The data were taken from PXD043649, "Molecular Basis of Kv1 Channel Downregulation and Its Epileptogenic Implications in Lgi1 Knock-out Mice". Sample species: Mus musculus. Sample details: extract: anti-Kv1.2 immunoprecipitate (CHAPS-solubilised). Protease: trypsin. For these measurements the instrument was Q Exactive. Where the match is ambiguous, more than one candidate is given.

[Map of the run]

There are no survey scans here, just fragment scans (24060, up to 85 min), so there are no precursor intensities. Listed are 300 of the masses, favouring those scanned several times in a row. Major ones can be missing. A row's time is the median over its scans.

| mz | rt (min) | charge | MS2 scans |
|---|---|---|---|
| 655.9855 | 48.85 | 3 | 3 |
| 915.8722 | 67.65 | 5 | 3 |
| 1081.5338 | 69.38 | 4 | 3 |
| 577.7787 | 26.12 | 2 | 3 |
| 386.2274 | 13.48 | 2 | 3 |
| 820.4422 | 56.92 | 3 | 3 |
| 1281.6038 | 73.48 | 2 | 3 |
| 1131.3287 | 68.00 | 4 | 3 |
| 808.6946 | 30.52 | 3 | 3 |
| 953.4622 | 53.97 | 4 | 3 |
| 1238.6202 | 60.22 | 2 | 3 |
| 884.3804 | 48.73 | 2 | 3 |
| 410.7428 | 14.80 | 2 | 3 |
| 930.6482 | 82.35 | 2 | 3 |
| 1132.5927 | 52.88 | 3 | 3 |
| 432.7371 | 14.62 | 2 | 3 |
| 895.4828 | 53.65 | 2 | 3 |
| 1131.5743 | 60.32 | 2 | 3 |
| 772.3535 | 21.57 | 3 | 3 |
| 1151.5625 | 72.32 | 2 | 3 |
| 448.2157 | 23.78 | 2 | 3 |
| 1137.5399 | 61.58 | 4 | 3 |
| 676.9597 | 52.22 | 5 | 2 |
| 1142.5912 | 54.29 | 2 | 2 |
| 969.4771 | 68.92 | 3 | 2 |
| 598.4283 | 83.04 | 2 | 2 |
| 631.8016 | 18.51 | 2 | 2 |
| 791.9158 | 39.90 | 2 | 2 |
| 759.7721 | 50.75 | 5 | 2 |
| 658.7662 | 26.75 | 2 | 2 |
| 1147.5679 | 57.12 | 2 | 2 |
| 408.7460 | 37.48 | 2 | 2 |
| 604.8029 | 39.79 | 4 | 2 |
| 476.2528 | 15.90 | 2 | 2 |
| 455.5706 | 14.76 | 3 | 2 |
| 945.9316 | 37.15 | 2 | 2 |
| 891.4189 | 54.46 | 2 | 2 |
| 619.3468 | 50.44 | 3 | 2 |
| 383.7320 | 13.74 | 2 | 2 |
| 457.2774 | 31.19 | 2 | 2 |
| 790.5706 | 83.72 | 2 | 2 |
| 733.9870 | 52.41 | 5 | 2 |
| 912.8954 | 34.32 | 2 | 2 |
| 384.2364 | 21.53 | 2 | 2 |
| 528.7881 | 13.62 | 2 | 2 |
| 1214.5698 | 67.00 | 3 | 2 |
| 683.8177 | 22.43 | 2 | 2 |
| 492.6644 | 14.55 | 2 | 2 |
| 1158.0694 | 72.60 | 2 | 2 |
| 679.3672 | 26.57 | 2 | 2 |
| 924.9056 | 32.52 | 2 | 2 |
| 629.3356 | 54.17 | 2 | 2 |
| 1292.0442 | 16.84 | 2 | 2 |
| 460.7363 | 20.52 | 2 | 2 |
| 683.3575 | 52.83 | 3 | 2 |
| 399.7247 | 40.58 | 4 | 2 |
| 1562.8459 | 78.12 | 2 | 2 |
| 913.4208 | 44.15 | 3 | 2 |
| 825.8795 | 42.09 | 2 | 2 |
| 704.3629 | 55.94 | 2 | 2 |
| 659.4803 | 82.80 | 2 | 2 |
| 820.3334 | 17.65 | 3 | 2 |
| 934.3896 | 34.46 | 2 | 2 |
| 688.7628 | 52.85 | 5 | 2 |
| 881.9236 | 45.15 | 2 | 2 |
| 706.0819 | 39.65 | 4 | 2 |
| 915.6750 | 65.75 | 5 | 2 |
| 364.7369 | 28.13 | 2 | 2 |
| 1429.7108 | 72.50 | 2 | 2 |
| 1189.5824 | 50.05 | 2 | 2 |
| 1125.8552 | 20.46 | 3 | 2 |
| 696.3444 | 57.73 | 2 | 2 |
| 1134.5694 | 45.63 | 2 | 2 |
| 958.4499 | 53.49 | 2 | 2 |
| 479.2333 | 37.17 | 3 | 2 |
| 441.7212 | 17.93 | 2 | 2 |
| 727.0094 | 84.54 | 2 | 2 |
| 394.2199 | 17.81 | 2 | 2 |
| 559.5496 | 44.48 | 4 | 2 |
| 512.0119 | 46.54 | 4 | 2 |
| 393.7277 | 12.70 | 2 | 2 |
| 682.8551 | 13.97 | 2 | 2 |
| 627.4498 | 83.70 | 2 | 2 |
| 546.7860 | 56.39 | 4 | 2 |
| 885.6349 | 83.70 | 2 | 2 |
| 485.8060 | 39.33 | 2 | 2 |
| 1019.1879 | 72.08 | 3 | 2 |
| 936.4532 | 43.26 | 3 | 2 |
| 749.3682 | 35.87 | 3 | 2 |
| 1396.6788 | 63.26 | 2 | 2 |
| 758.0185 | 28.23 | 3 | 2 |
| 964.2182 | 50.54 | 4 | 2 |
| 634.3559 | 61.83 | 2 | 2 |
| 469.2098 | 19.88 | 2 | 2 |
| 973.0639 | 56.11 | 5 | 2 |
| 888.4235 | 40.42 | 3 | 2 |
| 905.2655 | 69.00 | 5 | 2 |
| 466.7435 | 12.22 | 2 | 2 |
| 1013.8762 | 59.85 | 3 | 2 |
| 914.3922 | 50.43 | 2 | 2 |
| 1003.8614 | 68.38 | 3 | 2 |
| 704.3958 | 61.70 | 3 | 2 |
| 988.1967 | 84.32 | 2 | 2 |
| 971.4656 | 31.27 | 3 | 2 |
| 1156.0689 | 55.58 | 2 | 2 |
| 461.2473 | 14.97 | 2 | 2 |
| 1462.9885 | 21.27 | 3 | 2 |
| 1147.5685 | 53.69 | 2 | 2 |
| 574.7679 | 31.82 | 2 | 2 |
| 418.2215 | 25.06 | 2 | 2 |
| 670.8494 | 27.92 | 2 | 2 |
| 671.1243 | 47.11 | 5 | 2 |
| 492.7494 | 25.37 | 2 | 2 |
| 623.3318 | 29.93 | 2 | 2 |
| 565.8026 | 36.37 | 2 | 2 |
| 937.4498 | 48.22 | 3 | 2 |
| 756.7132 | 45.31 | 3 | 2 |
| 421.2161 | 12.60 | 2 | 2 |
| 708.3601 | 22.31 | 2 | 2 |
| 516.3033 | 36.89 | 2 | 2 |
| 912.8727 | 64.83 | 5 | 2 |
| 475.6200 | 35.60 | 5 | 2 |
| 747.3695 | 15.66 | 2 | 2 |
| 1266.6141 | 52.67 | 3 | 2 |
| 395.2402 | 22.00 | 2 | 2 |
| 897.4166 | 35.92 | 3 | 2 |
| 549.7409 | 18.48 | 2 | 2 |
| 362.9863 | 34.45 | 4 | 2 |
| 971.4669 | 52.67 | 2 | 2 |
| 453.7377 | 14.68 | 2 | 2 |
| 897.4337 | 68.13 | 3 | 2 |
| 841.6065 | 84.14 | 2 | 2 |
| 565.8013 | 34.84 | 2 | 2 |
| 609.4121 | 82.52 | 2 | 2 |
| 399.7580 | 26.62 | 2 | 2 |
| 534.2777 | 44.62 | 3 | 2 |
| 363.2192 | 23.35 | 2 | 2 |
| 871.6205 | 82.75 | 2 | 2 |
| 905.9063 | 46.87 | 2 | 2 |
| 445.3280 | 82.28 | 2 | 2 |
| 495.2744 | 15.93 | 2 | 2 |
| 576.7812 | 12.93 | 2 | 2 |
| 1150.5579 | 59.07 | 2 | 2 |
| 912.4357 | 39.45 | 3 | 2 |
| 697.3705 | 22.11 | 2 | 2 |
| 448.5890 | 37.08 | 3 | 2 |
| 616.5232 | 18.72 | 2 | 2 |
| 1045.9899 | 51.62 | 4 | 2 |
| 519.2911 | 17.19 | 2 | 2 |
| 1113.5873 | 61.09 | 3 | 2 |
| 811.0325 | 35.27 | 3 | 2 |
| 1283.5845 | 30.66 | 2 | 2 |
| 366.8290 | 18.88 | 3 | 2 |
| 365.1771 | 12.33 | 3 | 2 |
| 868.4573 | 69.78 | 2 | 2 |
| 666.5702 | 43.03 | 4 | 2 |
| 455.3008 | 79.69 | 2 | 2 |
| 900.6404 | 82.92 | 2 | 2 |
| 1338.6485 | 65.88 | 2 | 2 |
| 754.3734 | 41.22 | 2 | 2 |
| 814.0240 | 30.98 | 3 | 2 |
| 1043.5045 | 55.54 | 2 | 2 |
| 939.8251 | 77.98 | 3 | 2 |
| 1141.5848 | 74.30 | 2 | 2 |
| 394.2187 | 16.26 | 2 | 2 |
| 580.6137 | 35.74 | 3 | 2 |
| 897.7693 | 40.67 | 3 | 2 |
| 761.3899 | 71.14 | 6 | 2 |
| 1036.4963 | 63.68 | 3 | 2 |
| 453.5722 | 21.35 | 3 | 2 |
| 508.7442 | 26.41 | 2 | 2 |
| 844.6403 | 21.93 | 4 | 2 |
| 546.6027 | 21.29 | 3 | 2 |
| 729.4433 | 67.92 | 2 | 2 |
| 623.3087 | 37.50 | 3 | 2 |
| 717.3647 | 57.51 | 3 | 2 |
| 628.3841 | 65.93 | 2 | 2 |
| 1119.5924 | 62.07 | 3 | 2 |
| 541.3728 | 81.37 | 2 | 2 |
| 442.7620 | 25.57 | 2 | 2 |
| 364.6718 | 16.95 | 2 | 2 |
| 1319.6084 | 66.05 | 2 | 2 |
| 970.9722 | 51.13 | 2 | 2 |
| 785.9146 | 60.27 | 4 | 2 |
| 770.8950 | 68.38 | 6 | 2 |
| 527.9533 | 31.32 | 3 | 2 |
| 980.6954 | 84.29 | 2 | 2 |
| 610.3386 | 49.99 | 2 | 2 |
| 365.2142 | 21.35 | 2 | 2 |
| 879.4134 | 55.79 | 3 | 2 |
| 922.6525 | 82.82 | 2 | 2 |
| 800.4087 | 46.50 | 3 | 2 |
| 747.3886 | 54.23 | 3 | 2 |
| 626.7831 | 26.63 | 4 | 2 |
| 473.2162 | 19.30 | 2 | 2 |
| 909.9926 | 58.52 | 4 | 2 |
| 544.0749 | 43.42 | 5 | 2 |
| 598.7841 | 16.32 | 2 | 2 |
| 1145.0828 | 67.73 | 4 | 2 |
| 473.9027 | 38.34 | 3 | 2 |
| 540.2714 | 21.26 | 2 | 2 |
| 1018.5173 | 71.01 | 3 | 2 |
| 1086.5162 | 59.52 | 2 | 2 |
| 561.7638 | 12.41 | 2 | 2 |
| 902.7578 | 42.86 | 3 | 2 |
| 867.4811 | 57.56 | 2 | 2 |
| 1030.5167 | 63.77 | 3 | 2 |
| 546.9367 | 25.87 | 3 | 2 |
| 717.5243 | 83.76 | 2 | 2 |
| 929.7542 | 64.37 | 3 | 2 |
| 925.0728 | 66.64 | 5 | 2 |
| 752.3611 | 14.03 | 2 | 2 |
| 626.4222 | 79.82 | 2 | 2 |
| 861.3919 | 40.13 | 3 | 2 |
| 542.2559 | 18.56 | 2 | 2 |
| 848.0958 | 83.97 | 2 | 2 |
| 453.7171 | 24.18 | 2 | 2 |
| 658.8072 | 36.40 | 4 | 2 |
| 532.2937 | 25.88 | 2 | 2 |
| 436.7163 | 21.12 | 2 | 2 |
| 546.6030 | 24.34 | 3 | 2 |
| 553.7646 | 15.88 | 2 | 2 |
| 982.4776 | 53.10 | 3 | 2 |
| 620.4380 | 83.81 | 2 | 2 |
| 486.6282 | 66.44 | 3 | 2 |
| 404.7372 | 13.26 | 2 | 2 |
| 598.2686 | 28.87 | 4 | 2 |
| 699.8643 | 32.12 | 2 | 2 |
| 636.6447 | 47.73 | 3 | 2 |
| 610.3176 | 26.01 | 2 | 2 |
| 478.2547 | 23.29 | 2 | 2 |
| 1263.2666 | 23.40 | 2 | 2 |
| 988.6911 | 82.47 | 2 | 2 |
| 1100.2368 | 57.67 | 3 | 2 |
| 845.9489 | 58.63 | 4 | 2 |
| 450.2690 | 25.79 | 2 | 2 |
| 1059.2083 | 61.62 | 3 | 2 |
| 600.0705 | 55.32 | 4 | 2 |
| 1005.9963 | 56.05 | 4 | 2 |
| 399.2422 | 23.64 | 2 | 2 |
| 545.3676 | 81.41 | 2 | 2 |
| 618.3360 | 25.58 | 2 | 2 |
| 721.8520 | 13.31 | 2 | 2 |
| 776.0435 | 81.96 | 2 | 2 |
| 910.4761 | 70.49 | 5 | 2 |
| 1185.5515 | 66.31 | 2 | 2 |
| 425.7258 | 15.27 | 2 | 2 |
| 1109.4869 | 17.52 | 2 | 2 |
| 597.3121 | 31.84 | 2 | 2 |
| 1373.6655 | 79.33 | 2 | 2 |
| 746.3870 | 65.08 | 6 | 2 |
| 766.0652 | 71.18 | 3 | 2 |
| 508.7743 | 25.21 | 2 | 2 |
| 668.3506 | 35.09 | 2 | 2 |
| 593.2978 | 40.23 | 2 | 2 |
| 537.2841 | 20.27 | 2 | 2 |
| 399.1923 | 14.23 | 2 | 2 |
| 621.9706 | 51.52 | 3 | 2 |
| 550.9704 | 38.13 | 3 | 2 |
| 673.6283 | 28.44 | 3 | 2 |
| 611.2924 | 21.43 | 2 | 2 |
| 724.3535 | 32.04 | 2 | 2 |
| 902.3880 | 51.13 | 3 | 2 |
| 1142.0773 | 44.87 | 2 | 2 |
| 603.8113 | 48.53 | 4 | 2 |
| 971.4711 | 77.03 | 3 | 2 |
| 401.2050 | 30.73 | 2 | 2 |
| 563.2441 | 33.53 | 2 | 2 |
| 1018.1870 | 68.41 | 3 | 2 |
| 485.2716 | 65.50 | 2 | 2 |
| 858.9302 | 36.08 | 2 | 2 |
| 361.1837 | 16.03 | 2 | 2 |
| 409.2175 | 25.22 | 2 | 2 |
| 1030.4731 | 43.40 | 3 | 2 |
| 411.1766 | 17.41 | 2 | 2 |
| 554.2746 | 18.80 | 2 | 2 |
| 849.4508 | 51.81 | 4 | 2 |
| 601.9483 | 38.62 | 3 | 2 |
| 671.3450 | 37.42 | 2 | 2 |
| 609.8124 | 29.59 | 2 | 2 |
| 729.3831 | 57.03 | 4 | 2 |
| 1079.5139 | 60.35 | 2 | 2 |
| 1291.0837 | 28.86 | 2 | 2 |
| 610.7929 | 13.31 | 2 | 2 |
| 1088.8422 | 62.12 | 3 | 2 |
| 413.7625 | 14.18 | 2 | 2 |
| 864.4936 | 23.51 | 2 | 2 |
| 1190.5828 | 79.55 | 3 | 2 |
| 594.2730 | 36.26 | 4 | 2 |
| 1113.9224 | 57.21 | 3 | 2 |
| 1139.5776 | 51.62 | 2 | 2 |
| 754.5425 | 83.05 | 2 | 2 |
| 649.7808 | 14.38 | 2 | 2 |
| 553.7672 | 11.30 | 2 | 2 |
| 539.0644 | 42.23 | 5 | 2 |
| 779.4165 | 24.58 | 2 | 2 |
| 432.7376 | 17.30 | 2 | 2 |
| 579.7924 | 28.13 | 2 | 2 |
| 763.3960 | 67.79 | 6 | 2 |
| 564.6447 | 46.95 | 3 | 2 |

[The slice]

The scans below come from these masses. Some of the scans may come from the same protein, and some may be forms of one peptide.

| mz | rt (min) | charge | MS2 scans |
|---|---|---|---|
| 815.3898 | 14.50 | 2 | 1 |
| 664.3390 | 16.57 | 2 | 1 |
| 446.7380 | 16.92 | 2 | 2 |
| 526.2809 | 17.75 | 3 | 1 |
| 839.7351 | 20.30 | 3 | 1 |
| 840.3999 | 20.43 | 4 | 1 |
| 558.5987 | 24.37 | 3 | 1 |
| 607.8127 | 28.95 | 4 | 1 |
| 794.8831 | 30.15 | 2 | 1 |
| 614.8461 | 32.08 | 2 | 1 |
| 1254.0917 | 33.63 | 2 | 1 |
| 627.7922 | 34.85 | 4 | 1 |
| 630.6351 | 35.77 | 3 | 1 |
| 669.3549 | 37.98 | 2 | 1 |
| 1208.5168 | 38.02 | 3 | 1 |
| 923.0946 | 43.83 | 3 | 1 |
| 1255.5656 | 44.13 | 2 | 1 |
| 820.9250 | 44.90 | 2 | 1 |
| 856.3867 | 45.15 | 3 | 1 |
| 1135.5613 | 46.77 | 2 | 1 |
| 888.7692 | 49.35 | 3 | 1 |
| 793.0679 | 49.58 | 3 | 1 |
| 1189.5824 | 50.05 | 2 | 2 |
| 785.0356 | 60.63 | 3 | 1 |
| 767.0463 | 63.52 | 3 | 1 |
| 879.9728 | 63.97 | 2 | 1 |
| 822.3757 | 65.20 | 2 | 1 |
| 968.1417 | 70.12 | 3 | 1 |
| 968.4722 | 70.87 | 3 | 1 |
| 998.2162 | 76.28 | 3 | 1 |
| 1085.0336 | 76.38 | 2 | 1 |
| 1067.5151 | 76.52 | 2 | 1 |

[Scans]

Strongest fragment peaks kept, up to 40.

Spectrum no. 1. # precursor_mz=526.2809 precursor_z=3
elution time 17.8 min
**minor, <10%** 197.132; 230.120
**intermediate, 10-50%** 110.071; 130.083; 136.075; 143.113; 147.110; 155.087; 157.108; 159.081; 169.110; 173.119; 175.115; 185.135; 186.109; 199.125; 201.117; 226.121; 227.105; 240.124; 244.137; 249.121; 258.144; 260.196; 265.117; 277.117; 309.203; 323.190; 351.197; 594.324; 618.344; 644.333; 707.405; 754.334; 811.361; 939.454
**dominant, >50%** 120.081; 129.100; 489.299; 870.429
Suggested sequence: KDPGPVIPEPEKDR, probability 60%; something else, probability 40%
From: Microtubule-associated protein 6 (Map6, Q7TSJ2), if the peptide is right
Assigned peaks: 870.429 y7; 644.333 y5; 594.324 b6; 227.105 b2-NH3; 157.108 y1-H2O; 226.121 b2-H2O; 707.405 b7

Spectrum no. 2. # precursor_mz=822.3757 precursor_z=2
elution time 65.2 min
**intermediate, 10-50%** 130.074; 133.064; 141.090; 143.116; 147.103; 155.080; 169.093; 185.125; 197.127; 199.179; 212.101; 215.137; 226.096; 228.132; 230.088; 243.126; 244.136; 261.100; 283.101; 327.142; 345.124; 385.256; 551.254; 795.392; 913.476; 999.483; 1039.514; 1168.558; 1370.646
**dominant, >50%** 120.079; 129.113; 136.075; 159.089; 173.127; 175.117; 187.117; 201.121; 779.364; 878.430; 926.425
Suggested sequence: WSAMEIMEAYSVAR, probability 90%
From: Voltage-gated potassium channel subunit beta-1 (Kcnab1, P63143)
Assigned peaks: 129.113 imm R; 159.089 imm W; 926.425 y8; 175.117 y1; 136.075 imm Y; 1039.514 y9; 1168.558 y10; 795.392 y7; 327.142 b3-H2O

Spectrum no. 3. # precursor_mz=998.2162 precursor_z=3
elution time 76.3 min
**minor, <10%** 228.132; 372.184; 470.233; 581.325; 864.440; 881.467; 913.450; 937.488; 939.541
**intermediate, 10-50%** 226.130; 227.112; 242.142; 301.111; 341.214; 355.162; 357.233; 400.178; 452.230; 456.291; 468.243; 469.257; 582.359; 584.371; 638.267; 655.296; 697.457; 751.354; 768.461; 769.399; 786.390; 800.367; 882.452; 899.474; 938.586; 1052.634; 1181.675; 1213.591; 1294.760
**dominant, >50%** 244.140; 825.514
Suggested sequence: NEGVSSVLLGSSTPEQLIENLGAIQVLPK, probability 90%
From: Voltage-gated potassium channel subunit beta-1 (Kcnab1, P63143)
Assigned peaks: 825.514 y8; 1181.675 y11; 301.111 b3; 1052.634 y10; 584.371 y5; 1294.760 y12; 697.457 y6; 468.243 PEQL internal; 400.178 b4; 899.474 b9; 341.214 IQV internal; 882.452 b9-NH3; 655.296 b7-H2O; 938.586 y9; 1213.591 b13-H2O; 786.390 b8; 372.184 a4; 228.132 NL internal; 881.467 b9-H2O; 581.325 PEQLI internal

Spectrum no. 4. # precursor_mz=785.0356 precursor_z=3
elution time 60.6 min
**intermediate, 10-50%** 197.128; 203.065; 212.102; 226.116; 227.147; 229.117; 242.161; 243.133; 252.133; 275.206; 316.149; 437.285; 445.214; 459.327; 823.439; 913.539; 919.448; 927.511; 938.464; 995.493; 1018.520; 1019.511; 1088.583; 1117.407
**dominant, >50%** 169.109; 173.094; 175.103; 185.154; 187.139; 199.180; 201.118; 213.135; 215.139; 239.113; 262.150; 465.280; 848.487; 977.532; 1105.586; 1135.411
Suggested sequence: SDLEMQYETLQEELM(ox)ALKK with a potassium ion in place of a proton (+37.956 Da) (unlocalised), probability 40%; something else, probability 60%
From: Keratin, type I cytoskeletal 9 (KRT9, P35527, Homo sapiens) (or a close relative), a common contaminant, if the peptide is right
Assigned peaks: 977.532 y8; 1105.586 y9; 848.487 y7; 203.065 b2; 275.206 y2; 459.327 y4; 316.149 b3

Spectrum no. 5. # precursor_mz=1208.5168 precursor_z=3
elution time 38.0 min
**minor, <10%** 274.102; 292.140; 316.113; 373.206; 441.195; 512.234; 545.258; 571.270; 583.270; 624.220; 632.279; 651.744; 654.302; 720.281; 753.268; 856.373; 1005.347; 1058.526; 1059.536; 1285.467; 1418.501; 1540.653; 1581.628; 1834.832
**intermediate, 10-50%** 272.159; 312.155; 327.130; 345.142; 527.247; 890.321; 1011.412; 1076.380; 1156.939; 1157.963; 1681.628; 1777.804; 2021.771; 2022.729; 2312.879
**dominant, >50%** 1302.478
Suggested sequence: TVATGDPVDEAAALPGHPQDTYDPEADHEC(cam)C(cam)ER, probability 90%
From: Potassium voltage-gated channel subfamily A member 2 (Kcna2, P63141)
Assigned peaks: 1302.478 y10; 890.321 y6; 345.142 QDT internal; 272.159 b3; 312.155 DPV internal; 2021.771 y16; 1156.939 y19²⁺; 1076.380 y8; 2312.879 y19; 1681.628 y13; 327.130 QDT-H2O internal; 527.247 b6-H2O; 720.281 PQDTYD internal; 632.279 PGHPQD internal; 624.220 y4; 441.195 PVDE internal; 583.270 PVDEAA internal; 512.234 PVDEA internal; 373.206 b4; 753.268 y5; 545.258 b6; 274.102 TGD internal; 651.744 y10²⁺; 1005.347 y7; 292.140 PGH internal; 1285.467 y10-NH3; 316.113 DEA internal

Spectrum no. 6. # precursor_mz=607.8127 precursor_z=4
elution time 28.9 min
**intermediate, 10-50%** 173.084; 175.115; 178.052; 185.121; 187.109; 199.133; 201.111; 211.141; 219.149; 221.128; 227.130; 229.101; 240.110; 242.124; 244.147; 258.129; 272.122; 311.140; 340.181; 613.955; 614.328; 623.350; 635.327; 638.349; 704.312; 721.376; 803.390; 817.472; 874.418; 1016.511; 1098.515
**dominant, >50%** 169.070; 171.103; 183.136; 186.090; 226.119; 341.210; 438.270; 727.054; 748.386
Suggested sequence: unassigned

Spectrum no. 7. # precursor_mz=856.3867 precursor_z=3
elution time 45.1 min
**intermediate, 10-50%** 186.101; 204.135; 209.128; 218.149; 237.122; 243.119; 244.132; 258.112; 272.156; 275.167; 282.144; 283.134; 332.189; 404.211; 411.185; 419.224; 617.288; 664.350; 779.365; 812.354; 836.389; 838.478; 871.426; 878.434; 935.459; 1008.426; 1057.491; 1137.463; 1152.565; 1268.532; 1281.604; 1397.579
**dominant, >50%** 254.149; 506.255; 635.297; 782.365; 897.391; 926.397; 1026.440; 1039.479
Suggested sequence: E(cam)IETYHNLLEGGQEDFESSGAGK, probability 65%; something else, probability 35%
From: Keratin, type I cytoskeletal 9 (KRT9, P35527, Homo sapiens) (or a close relative), a common contaminant, if the peptide is right
Assigned peaks: 1039.479 b8-H2O; 506.255 y6; 897.391 y9; 782.365 y8; 926.397 b7-H2O; 1026.440 y10; 635.297 y7; 1152.565 b9-H2O; 272.156 a2; 282.144 b2-H2O; 332.189 y4; 1268.532 y13; 419.224 y5; 204.135 y2; 1281.604 b10-H2O; 1397.579 y14; 1057.491 b8; 812.354 b6-H2O; 411.185 b3-H2O; 1008.426 y10-H2O; 275.167 y3; 617.288 y7-H2O; 1137.463 y11-NH3

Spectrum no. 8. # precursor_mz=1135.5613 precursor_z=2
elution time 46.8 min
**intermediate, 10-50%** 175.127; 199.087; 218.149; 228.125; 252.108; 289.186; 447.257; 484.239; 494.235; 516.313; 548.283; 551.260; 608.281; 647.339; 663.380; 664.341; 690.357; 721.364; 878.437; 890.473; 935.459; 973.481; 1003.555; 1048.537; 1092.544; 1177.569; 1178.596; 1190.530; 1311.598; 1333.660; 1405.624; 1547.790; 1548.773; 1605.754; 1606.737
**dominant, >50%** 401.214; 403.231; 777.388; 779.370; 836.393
Suggested sequence: LGEH(cam)NIDVLEGGEQFIDAEK, probability 20%; LGE(cam)HNIDVLEGGEQFIDAEK, probability 15%; something else, probability 65%
Localization is not certain.
From: RIKEN cDNA 1810009J06 gene (1810009J06Rik, Q9CPN7), if the peptide is right
Assigned peaks for the first candidate: 836.393 b7; 608.281 b5; 935.459 b8; 1177.569 b10; 494.235 b4; 721.364 b6; 1048.537 b9

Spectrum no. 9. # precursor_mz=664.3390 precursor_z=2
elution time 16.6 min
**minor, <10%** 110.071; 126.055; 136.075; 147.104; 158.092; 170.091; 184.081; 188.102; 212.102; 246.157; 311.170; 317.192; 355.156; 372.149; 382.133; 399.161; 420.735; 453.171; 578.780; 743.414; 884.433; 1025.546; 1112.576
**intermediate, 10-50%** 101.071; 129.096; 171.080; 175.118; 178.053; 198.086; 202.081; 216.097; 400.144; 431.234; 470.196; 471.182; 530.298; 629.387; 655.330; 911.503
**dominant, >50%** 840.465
Suggested sequence: QSSNAPNVVNAAR, probability 99%
From: Voltage-gated potassium channel subunit beta-1 (Kcnab1, P63143)
Assigned peaks: 840.465 y8; 471.182 b5-NH3; 530.298 y5; 216.097 b2; 175.118 y1; 400.144 b4-NH3; 911.503 y9; 198.086 b2-H2O; 655.330 precursor-H2O²⁺; 101.071 a1; 470.196 b5-H2O; 431.234 y4; 202.081 SN internal; 1112.576 y11; 1025.546 y10; 743.414 y7; 188.102 a2; 311.170 PNV internal; 399.161 b4-H2O; 212.102 PN internal; 317.192 y3; 420.735 y8²⁺; 246.157 y2; 158.092 y1-NH3

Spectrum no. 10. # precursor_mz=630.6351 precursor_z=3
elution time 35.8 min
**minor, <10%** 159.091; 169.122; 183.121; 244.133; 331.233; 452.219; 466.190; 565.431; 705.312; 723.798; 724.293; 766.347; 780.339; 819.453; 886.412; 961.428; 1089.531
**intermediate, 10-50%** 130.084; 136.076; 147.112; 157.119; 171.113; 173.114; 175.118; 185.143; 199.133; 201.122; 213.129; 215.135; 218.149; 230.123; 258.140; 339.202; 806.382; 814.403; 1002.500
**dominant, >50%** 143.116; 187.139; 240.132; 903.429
Suggested sequence: TLNDM(ox)RQEYEQLIAK and a sodium ion in place of a proton (+21.982 Da), position not fixed by the fragments, probability 40%; something else, probability 60%
From: Keratin, type I cytoskeletal 9 (KRT9, P35527, Homo sapiens) (or a close relative), a common contaminant, if the peptide is right
Assigned peaks: 147.112 y1; 218.149 y2; 136.076 imm Y; 130.084 y1-NH3; 201.122 y2-NH3; 215.135 b2; 723.798 b11²⁺; 780.339 b12²⁺; 331.233 y3; 466.190 b4; 886.412 y14-NH3²⁺

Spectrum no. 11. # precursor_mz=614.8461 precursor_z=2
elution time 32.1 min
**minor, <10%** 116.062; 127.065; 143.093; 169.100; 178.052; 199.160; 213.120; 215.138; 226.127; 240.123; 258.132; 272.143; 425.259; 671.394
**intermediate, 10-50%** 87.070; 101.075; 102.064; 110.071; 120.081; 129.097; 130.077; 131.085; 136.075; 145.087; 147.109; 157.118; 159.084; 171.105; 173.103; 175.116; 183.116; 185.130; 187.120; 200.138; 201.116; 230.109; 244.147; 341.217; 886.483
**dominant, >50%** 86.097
Suggested sequence: SAALSQFVIHR, probability 99%
From: Probable phospholipid-transporting ATPase IIA (Atp9a, O70228)
Assigned peaks: 86.097 imm L/I; 120.081 imm F; 175.116 y1; 230.109 b3; 110.071 imm H; 886.483 y7; 671.394 y5; 425.259 y3

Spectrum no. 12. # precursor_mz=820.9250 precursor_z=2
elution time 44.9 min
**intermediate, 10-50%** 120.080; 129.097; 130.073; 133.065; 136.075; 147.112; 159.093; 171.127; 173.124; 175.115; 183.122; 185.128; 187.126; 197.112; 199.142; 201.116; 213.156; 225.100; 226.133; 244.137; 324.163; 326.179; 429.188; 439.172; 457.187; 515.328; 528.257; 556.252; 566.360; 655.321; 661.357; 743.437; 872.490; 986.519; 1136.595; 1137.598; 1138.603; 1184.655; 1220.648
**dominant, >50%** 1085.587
Suggested sequence: MTSHVVNEIDNILR, probability 99%
From: Voltage-gated potassium channel subunit beta-1 (Kcnab1, P63143)
Assigned peaks: 1085.587 y9; 986.519 y8; 457.187 b4; 1184.655 y10; 515.328 y4; 175.115 y1; 556.252 b5; 528.257 a5; 429.188 a4; 743.437 y6; 439.172 b4-H2O; 324.163 SHV internal; 655.321 b6; 872.490 y7; 661.357 y11²⁺

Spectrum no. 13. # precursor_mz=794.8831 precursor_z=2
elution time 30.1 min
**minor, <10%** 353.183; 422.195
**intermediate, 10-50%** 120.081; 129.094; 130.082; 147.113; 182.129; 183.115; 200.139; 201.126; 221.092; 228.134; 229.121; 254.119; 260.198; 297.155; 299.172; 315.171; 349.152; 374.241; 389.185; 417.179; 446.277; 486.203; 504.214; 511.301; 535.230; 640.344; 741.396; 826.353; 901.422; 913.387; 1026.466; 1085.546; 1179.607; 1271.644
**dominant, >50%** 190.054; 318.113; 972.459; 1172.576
Suggested sequence: (ac)-M(ox)QVSIAC(cam)TEHNLK, probability 99%
From: Voltage-gated potassium channel subunit beta-1 (Kcnab1, P63143)
Assigned peaks: 190.054 b1; 318.113 b2; 1172.576 y10; 972.459 y8; 417.179 b3; 200.139 QV-CO internal; 228.134 QV internal; 901.422 y7; 511.301 y4; 1085.546 y9; 389.185 a3; 486.203 b4-H2O; 147.113 y1; 183.115 SI-H2O internal; 1271.644 y11; 741.396 y6; 260.198 y2; 374.241 y3; 201.126 SI internal; 504.214 b4; 640.344 y5; 353.183 b3-CH4SO

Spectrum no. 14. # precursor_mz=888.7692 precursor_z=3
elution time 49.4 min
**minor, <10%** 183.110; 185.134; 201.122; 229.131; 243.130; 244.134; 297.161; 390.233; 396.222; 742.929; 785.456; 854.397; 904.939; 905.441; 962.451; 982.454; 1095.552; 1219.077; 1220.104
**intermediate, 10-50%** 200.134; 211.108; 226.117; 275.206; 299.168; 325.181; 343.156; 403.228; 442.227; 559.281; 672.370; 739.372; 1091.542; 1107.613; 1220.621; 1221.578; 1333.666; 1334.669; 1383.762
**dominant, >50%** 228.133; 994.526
Suggested sequence: VQALEEAN(deam)NDLENKIQDWYDKK, probability 60%; VQALEEANN(deam)DLENKIQDWYDKK, probability 10%; VQALEEANNDLEN(deam)KIQDWYDKK, probability 10%; something else, probability 20%
Localization is not certain.
From: Keratin, type I cytoskeletal 9 (KRT9, P35527, Homo sapiens) (or a close relative), a common contaminant
Assigned peaks for the first candidate: 228.133 b2; 299.168 b3; 275.206 y2; 211.108 b2-NH3; 739.372 y5; 442.227 QALE internal; 982.454 y7; 905.441 y14²⁺ M+1; 962.451 y15²⁺; 854.397 y6; 1219.077 y20²⁺; 390.233 y3; 1095.552 y8; 904.939 y14²⁺

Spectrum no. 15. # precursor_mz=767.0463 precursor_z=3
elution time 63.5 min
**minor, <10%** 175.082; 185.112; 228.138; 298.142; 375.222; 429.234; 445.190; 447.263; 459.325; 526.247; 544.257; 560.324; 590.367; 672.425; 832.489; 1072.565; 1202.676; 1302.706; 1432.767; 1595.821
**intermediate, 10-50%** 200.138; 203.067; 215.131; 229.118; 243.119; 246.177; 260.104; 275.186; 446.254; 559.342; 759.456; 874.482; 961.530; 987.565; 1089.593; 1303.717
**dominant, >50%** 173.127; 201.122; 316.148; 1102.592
Suggested sequence: SDLEMQYETLQEELMALKK, probability 99%
From: Keratin, type I cytoskeletal 9 (KRT9, P35527, Homo sapiens) (or a close relative), a common contaminant
Assigned peaks: 316.148 b3; 203.067 b2; 1303.717 y11; 1089.593 y9; 961.530 y8; 1202.676 y10; 298.142 b3-H2O; 459.325 y4; 1595.821 y13; 445.190 b4; 1072.565 y9-NH3; 1432.767 y12; 590.367 y5; 832.489 y7

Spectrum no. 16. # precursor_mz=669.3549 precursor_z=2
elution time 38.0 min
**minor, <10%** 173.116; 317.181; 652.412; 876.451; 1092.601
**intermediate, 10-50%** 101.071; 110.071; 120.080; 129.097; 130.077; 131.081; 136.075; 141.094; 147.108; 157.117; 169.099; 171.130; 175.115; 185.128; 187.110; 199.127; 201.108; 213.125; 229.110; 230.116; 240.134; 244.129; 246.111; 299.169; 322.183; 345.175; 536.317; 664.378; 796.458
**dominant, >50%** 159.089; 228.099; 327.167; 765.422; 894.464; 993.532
Suggested sequence: SASVVETQTLFR, probability 99%
From: Protein Aster-A (Gramd1a, Q8VEF1)
Assigned peaks: 228.099 b3-H2O; 993.532 y8; 894.464 y7; 327.167 b4-H2O; 765.422 y6; 246.111 b3; 131.081 a2; 120.080 imm F; 322.183 y2; 536.317 y4; 345.175 b4; 664.378 y5; 101.071 imm Q; 317.181 a4; 1092.601 y9; 876.451 y7-H2O

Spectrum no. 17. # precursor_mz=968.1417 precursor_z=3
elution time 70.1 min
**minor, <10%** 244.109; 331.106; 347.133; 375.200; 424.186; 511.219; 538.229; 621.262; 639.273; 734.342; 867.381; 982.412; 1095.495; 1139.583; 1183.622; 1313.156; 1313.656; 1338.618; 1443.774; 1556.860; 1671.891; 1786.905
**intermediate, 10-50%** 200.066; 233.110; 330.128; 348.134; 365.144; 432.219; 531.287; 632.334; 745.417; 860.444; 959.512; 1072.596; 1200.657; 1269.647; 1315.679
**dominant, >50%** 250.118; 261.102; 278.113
Suggested sequence: NYSPYYNTIDDLKDQIVDLTVGNNK, probability 99%
From: Keratin, type I cytoskeletal 9 (KRT9, P35527, Homo sapiens) (or a close relative), a common contaminant
Assigned peaks: 278.113 b2; 250.118 a2; 432.219 y4; 959.512 y9; 860.444 y8; 365.144 b3; 632.334 y6; 745.417 y7; 531.287 y5; 1315.679 y12; 1072.596 y10; 1269.647 y22²⁺; 1200.657 y11; 1313.656 y23²⁺ M+1; 347.133 b3-H2O; 1443.774 y13; 1556.860 y14; 424.186 PYY internal; 538.229 PYYN internal; 1786.905 y16; 375.200 y3; 1139.583 y20²⁺; 1183.622 y11-NH3; 1671.891 y15; 639.273 PYYNT internal; 1313.156 y23²⁺; 511.219 YSPY internal

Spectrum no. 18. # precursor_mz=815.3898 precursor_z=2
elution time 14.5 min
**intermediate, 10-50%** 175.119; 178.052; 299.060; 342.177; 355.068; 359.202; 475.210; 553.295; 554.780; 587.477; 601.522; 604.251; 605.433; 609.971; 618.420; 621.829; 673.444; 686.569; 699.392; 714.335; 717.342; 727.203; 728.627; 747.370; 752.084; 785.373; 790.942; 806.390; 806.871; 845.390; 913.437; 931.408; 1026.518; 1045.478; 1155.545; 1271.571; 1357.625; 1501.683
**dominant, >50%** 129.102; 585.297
Suggested sequence: KGSSDELQAEPEPSR, probability 99%
From: Discs large MAGUK scaffold protein 1 (Dlg1, D3Z3B8)
Assigned peaks: 585.297 y5; 785.373 y7; 359.202 y3; 913.437 y8; 1501.683 y14; 175.119 y1; 1045.478 b10; 714.335 y6; 1026.518 y9; 475.210 b5; 1155.545 y10; 717.342 b7; 1271.571 b12; 806.871 precursor-NH3²⁺; 845.390 b8; 342.177 b4-H2O; 806.390 precursor-H2O²⁺; 604.251 b6; 1357.625 y12

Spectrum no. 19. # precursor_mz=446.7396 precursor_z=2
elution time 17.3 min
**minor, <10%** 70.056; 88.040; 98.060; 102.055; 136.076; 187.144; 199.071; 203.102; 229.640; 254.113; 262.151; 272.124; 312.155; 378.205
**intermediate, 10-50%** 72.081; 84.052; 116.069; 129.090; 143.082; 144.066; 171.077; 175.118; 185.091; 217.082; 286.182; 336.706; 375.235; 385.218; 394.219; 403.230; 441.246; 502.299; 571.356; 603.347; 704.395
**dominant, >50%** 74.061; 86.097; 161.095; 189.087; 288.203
Suggested sequence: TSLSESIR, probability 90%
From: Patched domain-containing protein 3 (Ptchd3, Q0EEE2)
Assigned peaks: 288.203 y2; 74.061 a1; 189.087 b2; 86.097 imm L/I; 161.095 a2; 175.118 y1; 171.077 b2-H2O; 217.082 SE internal; 704.395 y6; 375.235 y3; 102.055 imm E; 199.071 SE-H2O internal

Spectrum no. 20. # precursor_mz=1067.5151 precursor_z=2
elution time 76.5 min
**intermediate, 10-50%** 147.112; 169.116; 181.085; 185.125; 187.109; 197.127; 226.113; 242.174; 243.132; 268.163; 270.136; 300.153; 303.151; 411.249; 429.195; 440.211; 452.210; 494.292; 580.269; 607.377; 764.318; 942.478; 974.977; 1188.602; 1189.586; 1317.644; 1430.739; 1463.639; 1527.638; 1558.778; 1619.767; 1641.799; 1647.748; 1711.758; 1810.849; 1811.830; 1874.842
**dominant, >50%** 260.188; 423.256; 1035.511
Suggested sequence: ADLEM(ox)QIESLTEELAYLK with a sodium ion in place of a proton (+21.982 Da) (unlocalised), probability 90%
From: Keratin, type I cytoskeletal 10 (KRT10, P13645, Homo sapiens) (or a close relative), a common contaminant
Assigned peaks: 1035.511 precursor-CH4SO²⁺; 423.256 y3; 147.112 y1; 1317.644 y11; 494.292 y4; 1430.739 y12; 300.153 b3; 1463.639 b13-CH4SO; 1711.758 b15; 1558.778 y13; 607.377 y5; 1527.638 b13; 429.195 b4

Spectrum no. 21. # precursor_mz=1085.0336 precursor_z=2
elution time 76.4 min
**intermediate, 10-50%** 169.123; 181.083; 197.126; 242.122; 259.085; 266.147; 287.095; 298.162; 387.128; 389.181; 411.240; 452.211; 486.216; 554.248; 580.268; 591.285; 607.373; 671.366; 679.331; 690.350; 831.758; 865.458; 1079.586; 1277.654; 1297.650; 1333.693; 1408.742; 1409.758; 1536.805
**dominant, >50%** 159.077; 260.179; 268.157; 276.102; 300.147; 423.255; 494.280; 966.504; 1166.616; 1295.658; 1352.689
Suggested sequence: ADLE(cam)M(ox)QIESLTEELAYLK, probability 70%; something else, probability 30%
From: Keratin, type I cytoskeletal 10 (KRT10, P13645, Homo sapiens) (or a close relative), a common contaminant, if the peptide is right
Assigned peaks: 159.077 a2; 1166.616 y10; 1295.658 y11; 423.255 y3; 966.504 y8; 1408.742 y12; 865.458 y7; 607.373 y5; 486.216 b4; 1079.586 y9; 389.181 M(ox)QI internal; 1277.654 y11-H2O; 1536.805 y13

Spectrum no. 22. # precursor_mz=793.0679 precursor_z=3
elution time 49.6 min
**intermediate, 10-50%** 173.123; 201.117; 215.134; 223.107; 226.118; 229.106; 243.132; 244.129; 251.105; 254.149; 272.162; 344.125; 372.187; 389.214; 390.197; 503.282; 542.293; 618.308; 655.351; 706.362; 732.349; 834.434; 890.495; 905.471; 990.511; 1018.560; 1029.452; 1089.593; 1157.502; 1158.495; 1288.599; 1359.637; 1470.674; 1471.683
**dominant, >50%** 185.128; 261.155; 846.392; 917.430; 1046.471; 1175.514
Suggested sequence: LASYLDKVQALEEANNDLENK, probability 99%
From: Keratin, type I cytoskeletal 9 (KRT9, P35527, Homo sapiens) (or a close relative), a common contaminant
Assigned peaks: 185.128 b2; 917.430 y8; 1046.471 y9; 846.392 y7; 1175.514 y10; 261.155 y2; 503.282 y4; 1089.593 b10; 372.187 y3-H2O; 244.129 y2-NH3; 732.349 y6; 272.162 b3; 390.197 y3; 1018.560 b9; 1288.599 y11; 1359.637 y12; 890.495 b8; 618.308 y5; 254.149 b3-H2O; 243.132 LE internal; 1029.452 y9-NH3; 1158.495 y10-NH3; 1470.674 y13-NH3; 1157.502 y10-H2O

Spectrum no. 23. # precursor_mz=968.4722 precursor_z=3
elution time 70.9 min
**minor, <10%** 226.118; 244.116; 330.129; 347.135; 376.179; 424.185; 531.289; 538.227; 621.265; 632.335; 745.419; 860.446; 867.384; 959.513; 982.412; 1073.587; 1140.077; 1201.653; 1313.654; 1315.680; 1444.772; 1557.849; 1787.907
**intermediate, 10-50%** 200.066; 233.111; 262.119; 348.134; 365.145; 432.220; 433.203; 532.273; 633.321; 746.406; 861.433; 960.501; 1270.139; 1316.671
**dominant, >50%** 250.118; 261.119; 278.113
Relative to scan 17, the neutral mass is about 0.99 Da heavier. Shared peaks include scan 17's b2 and b3. Moved by the same mass: that scan's y4 to 433.203, y5 to 532.273, y6 to 633.321, y7 to 746.406, y8 to 861.433.
Suggested sequence: NYSPYYNTIDDLKDQIVDLTVGNN(deam)K, probability 70%; NYSPYYNTIDDLKDQIVDLTVGN(deam)NK, probability 30%
Localization is not certain.
From: Keratin, type I cytoskeletal 9 (KRT9, P35527, Homo sapiens) (or a close relative), a common contaminant
Assigned peaks for the first candidate: 278.113 b2; 250.118 a2; 365.145 b3; 433.203 y4; 960.501 y9; 861.433 y8; 746.406 y7; 633.321 y6; 532.273 y5; 1316.671 y12; 1270.139 y22²⁺; 376.179 y3; 347.135 b3-H2O; 1073.587 y10; 538.227 PYYN internal; 1444.772 y13; 424.185 PYY internal; 1201.653 y11; 1787.907 y16; 1313.654 y23²⁺; 1557.849 y14; 1140.077 y20²⁺

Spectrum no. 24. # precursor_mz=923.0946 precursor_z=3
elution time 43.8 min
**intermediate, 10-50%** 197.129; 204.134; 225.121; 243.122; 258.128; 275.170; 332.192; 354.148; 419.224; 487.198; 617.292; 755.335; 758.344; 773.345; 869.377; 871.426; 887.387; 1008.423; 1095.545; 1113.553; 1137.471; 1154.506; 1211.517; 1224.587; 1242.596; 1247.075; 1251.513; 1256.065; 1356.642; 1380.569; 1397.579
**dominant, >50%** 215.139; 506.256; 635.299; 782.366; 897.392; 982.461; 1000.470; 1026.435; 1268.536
Suggested sequence: EKEIETYHNLLEGGQEDFESSGAGK, probability 99%
From: Keratin, type I cytoskeletal 9 (KRT9, P35527, Homo sapiens) (or a close relative), a common contaminant
Assigned peaks: 897.392 y9; 506.256 y6; 1026.435 y10; 782.366 y8; 635.299 y7; 1268.536 y13; 419.224 y5; 204.134 y2; 332.192 y4; 1397.579 y14; 871.426 b15²⁺; 1211.517 y12; 1008.423 y10-H2O; 275.170 y3; 617.292 y7-H2O; 1137.471 y11-NH3; 1251.513 y13-NH3

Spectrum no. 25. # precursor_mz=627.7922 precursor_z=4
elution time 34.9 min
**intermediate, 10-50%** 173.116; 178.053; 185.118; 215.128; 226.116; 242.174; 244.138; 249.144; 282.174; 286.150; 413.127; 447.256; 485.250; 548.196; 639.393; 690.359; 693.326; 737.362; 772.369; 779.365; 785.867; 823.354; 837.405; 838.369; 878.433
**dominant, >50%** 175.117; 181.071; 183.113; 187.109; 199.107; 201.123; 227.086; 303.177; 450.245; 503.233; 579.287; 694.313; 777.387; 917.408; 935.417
Suggested sequence: EDEGYIKEEERPLPEN(deam)EFQR, probability 85%; something else, probability 15%
From: Potassium voltage-gated channel subfamily A member 2 (Kcna2, P63141)
Assigned peaks: 175.117 y1; 450.245 y3; 303.177 y2; 579.287 y4; 694.313 y5; 413.127 b4-H2O; 785.867 b13-H2O²⁺; 286.150 y2-NH3; 823.354 y6

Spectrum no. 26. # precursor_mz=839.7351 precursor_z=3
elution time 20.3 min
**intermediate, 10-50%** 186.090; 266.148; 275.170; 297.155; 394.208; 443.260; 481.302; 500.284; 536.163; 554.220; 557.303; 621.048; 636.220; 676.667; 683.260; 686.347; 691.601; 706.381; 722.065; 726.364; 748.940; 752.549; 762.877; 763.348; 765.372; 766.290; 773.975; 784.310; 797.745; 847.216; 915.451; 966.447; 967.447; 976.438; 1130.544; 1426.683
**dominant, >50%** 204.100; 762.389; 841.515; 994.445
Suggested sequence: TEGHEETPLPPAQSQTQEGGPAAGK, probability 99%
From: Microtubule-associated protein 6 (Map6, Q7TSJ2)
Assigned peaks: 994.445 b9; 784.310 b7; 557.303 y7; 394.208 PPAQ internal; 915.451 y10; 976.438 b9-H2O; 275.170 y3; 1426.683 y15; 1130.544 y12; 683.260 b6; 766.290 b7-H2O; 686.347 y8; 554.220 b5; 443.260 y5; 500.284 y6; 266.148 PPA internal; 966.447 a9; 297.155 PAQ internal

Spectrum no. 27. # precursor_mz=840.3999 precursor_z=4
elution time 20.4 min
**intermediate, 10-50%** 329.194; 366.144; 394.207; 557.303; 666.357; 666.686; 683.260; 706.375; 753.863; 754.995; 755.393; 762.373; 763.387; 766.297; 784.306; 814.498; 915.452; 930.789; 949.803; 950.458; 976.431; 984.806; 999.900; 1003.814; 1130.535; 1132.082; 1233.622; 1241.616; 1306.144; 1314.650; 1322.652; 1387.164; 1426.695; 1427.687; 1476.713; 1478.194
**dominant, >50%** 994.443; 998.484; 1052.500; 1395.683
Relative to scan 26, the neutral mass is about 841.39 Da heavier. The peaks in common include scan 26's y7, y10, y12 and y15.
Suggested sequence: PAWMVTRTEGHEETPLPPAQSQTQEGGPAAGK, probability 60%; something else, probability 40%
From: Microtubule-associated protein 6 (Map6, Q7TSJ2), if the peptide is right
Assigned peaks: 1052.500 b30³⁺; 762.373 y16²⁺; 915.452 y10; 394.207 PPAQ internal; 1130.535 y12; 557.303 y7; 1427.687 y15 M+1; 753.863 y16-NH3²⁺; 1426.695 y15

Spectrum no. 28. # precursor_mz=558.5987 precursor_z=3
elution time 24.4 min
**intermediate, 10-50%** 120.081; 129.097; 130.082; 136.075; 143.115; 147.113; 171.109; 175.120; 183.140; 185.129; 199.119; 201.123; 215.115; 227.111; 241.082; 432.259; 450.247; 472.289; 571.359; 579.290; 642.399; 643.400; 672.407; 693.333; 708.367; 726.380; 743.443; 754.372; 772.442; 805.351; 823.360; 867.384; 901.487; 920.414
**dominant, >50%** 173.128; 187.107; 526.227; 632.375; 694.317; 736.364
Relative to scan 25, this peptide measures about 834.37 Da lighter. Shared peaks include scan 25's y1, y3, y4, y5 and y6.
Suggested sequence: EEERPLPEN(deam)EFQR, probability 99%
From: Potassium voltage-gated channel subfamily A member 2 (Kcna2, P63141)
Assigned peaks: 526.227 b4-H2O; 736.364 b6-H2O; 694.317 y5; 579.290 y4; 175.120 y1; 450.247 y3; 823.360 y6; 920.414 y7; 754.372 b6; 120.081 imm F; 726.380 a6; 805.351 y6-H2O; 241.082 b2-H2O

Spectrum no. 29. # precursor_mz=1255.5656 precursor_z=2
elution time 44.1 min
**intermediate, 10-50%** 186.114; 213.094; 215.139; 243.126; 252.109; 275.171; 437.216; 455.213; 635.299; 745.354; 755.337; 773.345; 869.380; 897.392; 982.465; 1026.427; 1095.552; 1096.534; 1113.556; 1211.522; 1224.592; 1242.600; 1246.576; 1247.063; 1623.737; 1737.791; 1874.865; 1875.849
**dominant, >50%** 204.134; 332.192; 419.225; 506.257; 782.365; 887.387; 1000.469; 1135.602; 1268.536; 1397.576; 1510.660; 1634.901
Compared with scan 24, this peptide measures about 257.15 Da lighter. The peaks in common include scan 24's y6, y7, y8, y9, y10, y12, y13 and y14.
Suggested sequence: EIETYHNLLEGGQEDFESSGAGK, probability 99%
From: Keratin, type I cytoskeletal 9 (KRT9, P35527, Homo sapiens) (or a close relative), a common contaminant
Assigned peaks: 506.257 y6; 1268.536 y13; 782.365 y8; 1000.469 b8; 332.192 y4; 1397.576 y14; 419.225 y5; 887.387 b7; 1510.660 y15; 204.134 y2; 1113.556 b9; 773.345 b6; 1737.791 y17; 1242.600 b10; 635.299 y7; 897.392 y9; 982.465 b8-H2O; 275.171 y3; 455.213 b4-H2O; 1247.063 precursor-NH3²⁺; 1875.849 b16; 1623.737 y16; 869.380 b7-H2O; 252.109 HN internal; 1874.865 y18; 215.139 a2; 1224.592 b10-H2O; 745.354 a6; 1211.522 y12; 755.337 b6-H2O; 1096.534 b9-NH3; 1095.552 b9-H2O; 1026.427 y10

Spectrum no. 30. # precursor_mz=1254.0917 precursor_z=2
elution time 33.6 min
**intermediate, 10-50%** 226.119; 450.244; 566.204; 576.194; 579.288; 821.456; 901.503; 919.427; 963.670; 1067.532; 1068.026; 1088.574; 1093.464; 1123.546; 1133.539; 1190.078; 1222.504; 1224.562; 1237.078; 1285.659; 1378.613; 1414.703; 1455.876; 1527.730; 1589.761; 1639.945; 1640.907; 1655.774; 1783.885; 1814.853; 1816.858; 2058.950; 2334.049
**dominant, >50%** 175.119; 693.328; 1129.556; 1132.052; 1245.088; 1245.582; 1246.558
Against scan 25, the neutral mass is about 0.97 Da lighter. Shared peaks include scan 25's y1, y3 and y4. Shifted by that mass: that scan's y5 to 693.328.
Suggested sequence: EDEGYIKEEERPLPENEFQR, probability 99%
From: Potassium voltage-gated channel subfamily A member 2 (Kcna2, P63141)
Assigned peaks: 1245.582 precursor-NH3²⁺; 1132.052 y18²⁺; 1129.556 y9; 1245.088 precursor-H2O²⁺; 175.119 y1; 693.328 y5; 450.244 y3; 919.427 y7; 1414.703 y11; 1285.659 y10; 1093.464 b9; 1068.026 y17²⁺ M+1; 1378.613 b11; 1123.546 y18-NH3²⁺; 1814.853 b15; 1067.532 y17²⁺; 1222.504 b10; 1655.774 y13-NH3; 579.288 y4; 576.194 b5-H2O

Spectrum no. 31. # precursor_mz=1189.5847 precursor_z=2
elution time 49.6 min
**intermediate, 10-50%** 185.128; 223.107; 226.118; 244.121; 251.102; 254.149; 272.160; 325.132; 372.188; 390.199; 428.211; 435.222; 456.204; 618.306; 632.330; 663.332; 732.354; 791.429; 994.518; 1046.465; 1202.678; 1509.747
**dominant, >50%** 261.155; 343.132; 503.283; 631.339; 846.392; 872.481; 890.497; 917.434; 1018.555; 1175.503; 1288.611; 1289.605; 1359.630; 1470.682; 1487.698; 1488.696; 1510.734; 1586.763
Suggested sequence: LASYLDKVQALEEANNDLENK isolated at M+1, probability 90%
From: Keratin, type I cytoskeletal 9 (KRT9, P35527, Homo sapiens) (or a close relative), a common contaminant
Assigned peaks: 890.497 b8; 261.155 y2; 1586.763 y14; 1175.503 y10; 1359.630 y12; 1488.696 y13 M+1; 1470.682 y13-NH3; 503.283 y4; 1289.605 y11 M+1; 1288.611 y11; 1487.698 y13; 872.481 b8-H2O; 1018.555 b9; 917.434 y8; 846.392 y7; 1046.465 y9; 663.332 b6; 223.107 SY-CO internal; 618.306 y5; 372.188 y3-H2O; 1202.678 b11; 435.222 b4; 732.354 y6; 251.102 SY internal; 185.128 b2; 272.160 b3; 254.149 b3-H2O; 390.199 y3; 791.429 b7

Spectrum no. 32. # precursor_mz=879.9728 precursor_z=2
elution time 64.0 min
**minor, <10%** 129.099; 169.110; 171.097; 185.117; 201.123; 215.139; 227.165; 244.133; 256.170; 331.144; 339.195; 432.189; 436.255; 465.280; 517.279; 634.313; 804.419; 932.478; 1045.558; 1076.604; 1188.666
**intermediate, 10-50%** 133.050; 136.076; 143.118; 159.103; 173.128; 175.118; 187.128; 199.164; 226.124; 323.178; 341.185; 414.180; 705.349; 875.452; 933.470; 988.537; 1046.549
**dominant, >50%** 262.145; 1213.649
Suggested sequence: LGC(cam)TLPQLAVAWC(cam)LR isolated at M+1, probability 99%
From: Voltage-gated potassium channel subunit beta-1 (Kcnab1, P63143)
Assigned peaks: 1213.649 y10; 875.452 y7; 143.118 a2; 705.349 y5; 175.118 y1; 414.180 b4-H2O; 988.537 y8; 804.419 y6; 331.144 b3; 634.313 y4; 432.189 b4

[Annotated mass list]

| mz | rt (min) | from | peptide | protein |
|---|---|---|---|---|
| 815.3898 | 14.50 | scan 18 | KGSSDELQAEPEPSR | Dlg1 |
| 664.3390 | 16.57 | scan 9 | QSSNAPNVVNAAR | Kcnab1 |
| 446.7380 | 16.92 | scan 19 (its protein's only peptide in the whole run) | TSLSESIR | Ptchd3 (rests on one peptide) |
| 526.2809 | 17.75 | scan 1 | KDPGPVIPEPEKDR (uncertain) | Map6, if the peptide is right |
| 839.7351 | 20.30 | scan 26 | TEGHEETPLPPAQSQTQEGGPAAGK | Map6 |
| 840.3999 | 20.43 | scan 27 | PAWMVTRTEGHEETPLPPAQSQTQEGGPAAGK (uncertain) | Map6, if the peptide is right |
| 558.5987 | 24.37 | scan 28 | EEERPLPEN(deam)EFQR | Kcna2 |
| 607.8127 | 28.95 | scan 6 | unlabelled | - |
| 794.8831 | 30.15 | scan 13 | (ac)-M(ox)QVSIAC(cam)TEHNLK | Kcnab1 |
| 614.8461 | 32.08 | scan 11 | SAALSQFVIHR | Atp9a |
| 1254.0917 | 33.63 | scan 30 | EDEGYIKEEERPLPENEFQR | Kcna2 |
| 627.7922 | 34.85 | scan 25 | EDEGYIKEEERPLPEN(deam)EFQR | Kcna2 |
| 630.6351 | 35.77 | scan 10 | TLNDM(ox)RQEYEQLIAK + a sodium ion in place of a proton (+21.982 Da) (site open) (only a guess) | KRT9 of Homo sapiens (or a close relative), a contaminant, if the peptide is right |
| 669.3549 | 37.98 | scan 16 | SASVVETQTLFR | Gramd1a |
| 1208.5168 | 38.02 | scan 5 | TVATGDPVDEAAALPGHPQDTYDPEADHEC(cam)C(cam)ER | Kcna2 |
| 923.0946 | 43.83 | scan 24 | EKEIETYHNLLEGGQEDFESSGAGK | KRT9 of Homo sapiens (or a close relative), a contaminant |
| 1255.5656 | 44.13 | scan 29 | EIETYHNLLEGGQEDFESSGAGK | KRT9 of Homo sapiens (or a close relative), a contaminant |
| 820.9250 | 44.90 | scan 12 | MTSHVVNEIDNILR | Kcnab1 |
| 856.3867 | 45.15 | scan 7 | E(cam)IETYHNLLEGGQEDFESSGAGK (uncertain) | KRT9 of Homo sapiens (or a close relative), a contaminant, if the peptide is right |
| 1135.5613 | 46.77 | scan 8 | LGEH(cam)NIDVLEGGEQFIDAEK (only a guess) | RIKEN cDNA 1810009J06 gene (Q9CPN7), if the peptide is right |
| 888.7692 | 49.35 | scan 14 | VQALEEAN(deam)NDLENKIQDWYDKK (site uncertain) | KRT9 of Homo sapiens (or a close relative), a contaminant |
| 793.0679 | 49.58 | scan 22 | LASYLDKVQALEEANNDLENK | KRT9 of Homo sapiens (or a close relative), a contaminant |
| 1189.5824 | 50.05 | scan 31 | LASYLDKVQALEEANNDLENK isolated at M+1 | KRT9 of Homo sapiens (or a close relative), a contaminant |
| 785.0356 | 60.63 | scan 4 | SDLEMQYETLQEELM(ox)ALKK + a potassium ion in place of a proton (+37.956 Da) (site open) (only a guess) | KRT9 of Homo sapiens (or a close relative), a contaminant, if the peptide is right |
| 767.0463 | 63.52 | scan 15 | SDLEMQYETLQEELMALKK | KRT9 of Homo sapiens (or a close relative), a contaminant |
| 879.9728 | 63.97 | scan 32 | LGC(cam)TLPQLAVAWC(cam)LR isolated at M+1 | Kcnab1 |
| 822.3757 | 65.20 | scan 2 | WSAMEIMEAYSVAR | Kcnab1 |
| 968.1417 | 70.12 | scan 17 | NYSPYYNTIDDLKDQIVDLTVGNNK | KRT9 of Homo sapiens (or a close relative), a contaminant |
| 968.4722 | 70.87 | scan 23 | NYSPYYNTIDDLKDQIVDLTVGNN(deam)K (site uncertain) | KRT9 of Homo sapiens (or a close relative), a contaminant |
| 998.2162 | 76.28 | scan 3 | NEGVSSVLLGSSTPEQLIENLGAIQVLPK | Kcnab1 |
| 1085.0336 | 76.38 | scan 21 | ADLE(cam)M(ox)QIESLTEELAYLK (uncertain) | KRT10 of Homo sapiens (or a close relative), a contaminant, if the peptide is right |
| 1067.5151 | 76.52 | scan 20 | ADLEM(ox)QIESLTEELAYLK plus a sodium ion in place of a proton (+21.982 Da), site not determined | KRT10 of Homo sapiens (or a close relative), a contaminant |

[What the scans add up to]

- Scans 2, 3, 9, 12, 13 and 32: 6 peptides of Voltage-gated potassium channel subunit beta-1 (Kcnab1, P63143). These scans cover residues 1-13, 25-37, 224-237 and 333-390 of its 401 residues.
- Scans 5, 25, 28 and 30: 3 peptides of Potassium voltage-gated channel subfamily A member 2 (Kcna2, P63141). These scans cover residues 2-34 and 128-147 of its 499 residues.
- Scans 14, 15, 17, 22, 23, 24, 29 and 31: 6 peptides of Keratin, type I cytoskeletal 9 (KRT9, P35527, Homo sapiens), a common contaminant. These scans cover residues 164-192, 200-224, 272-290 and 448-472 of its 623 residues. Scans 4, 7 and 10 may belong here too.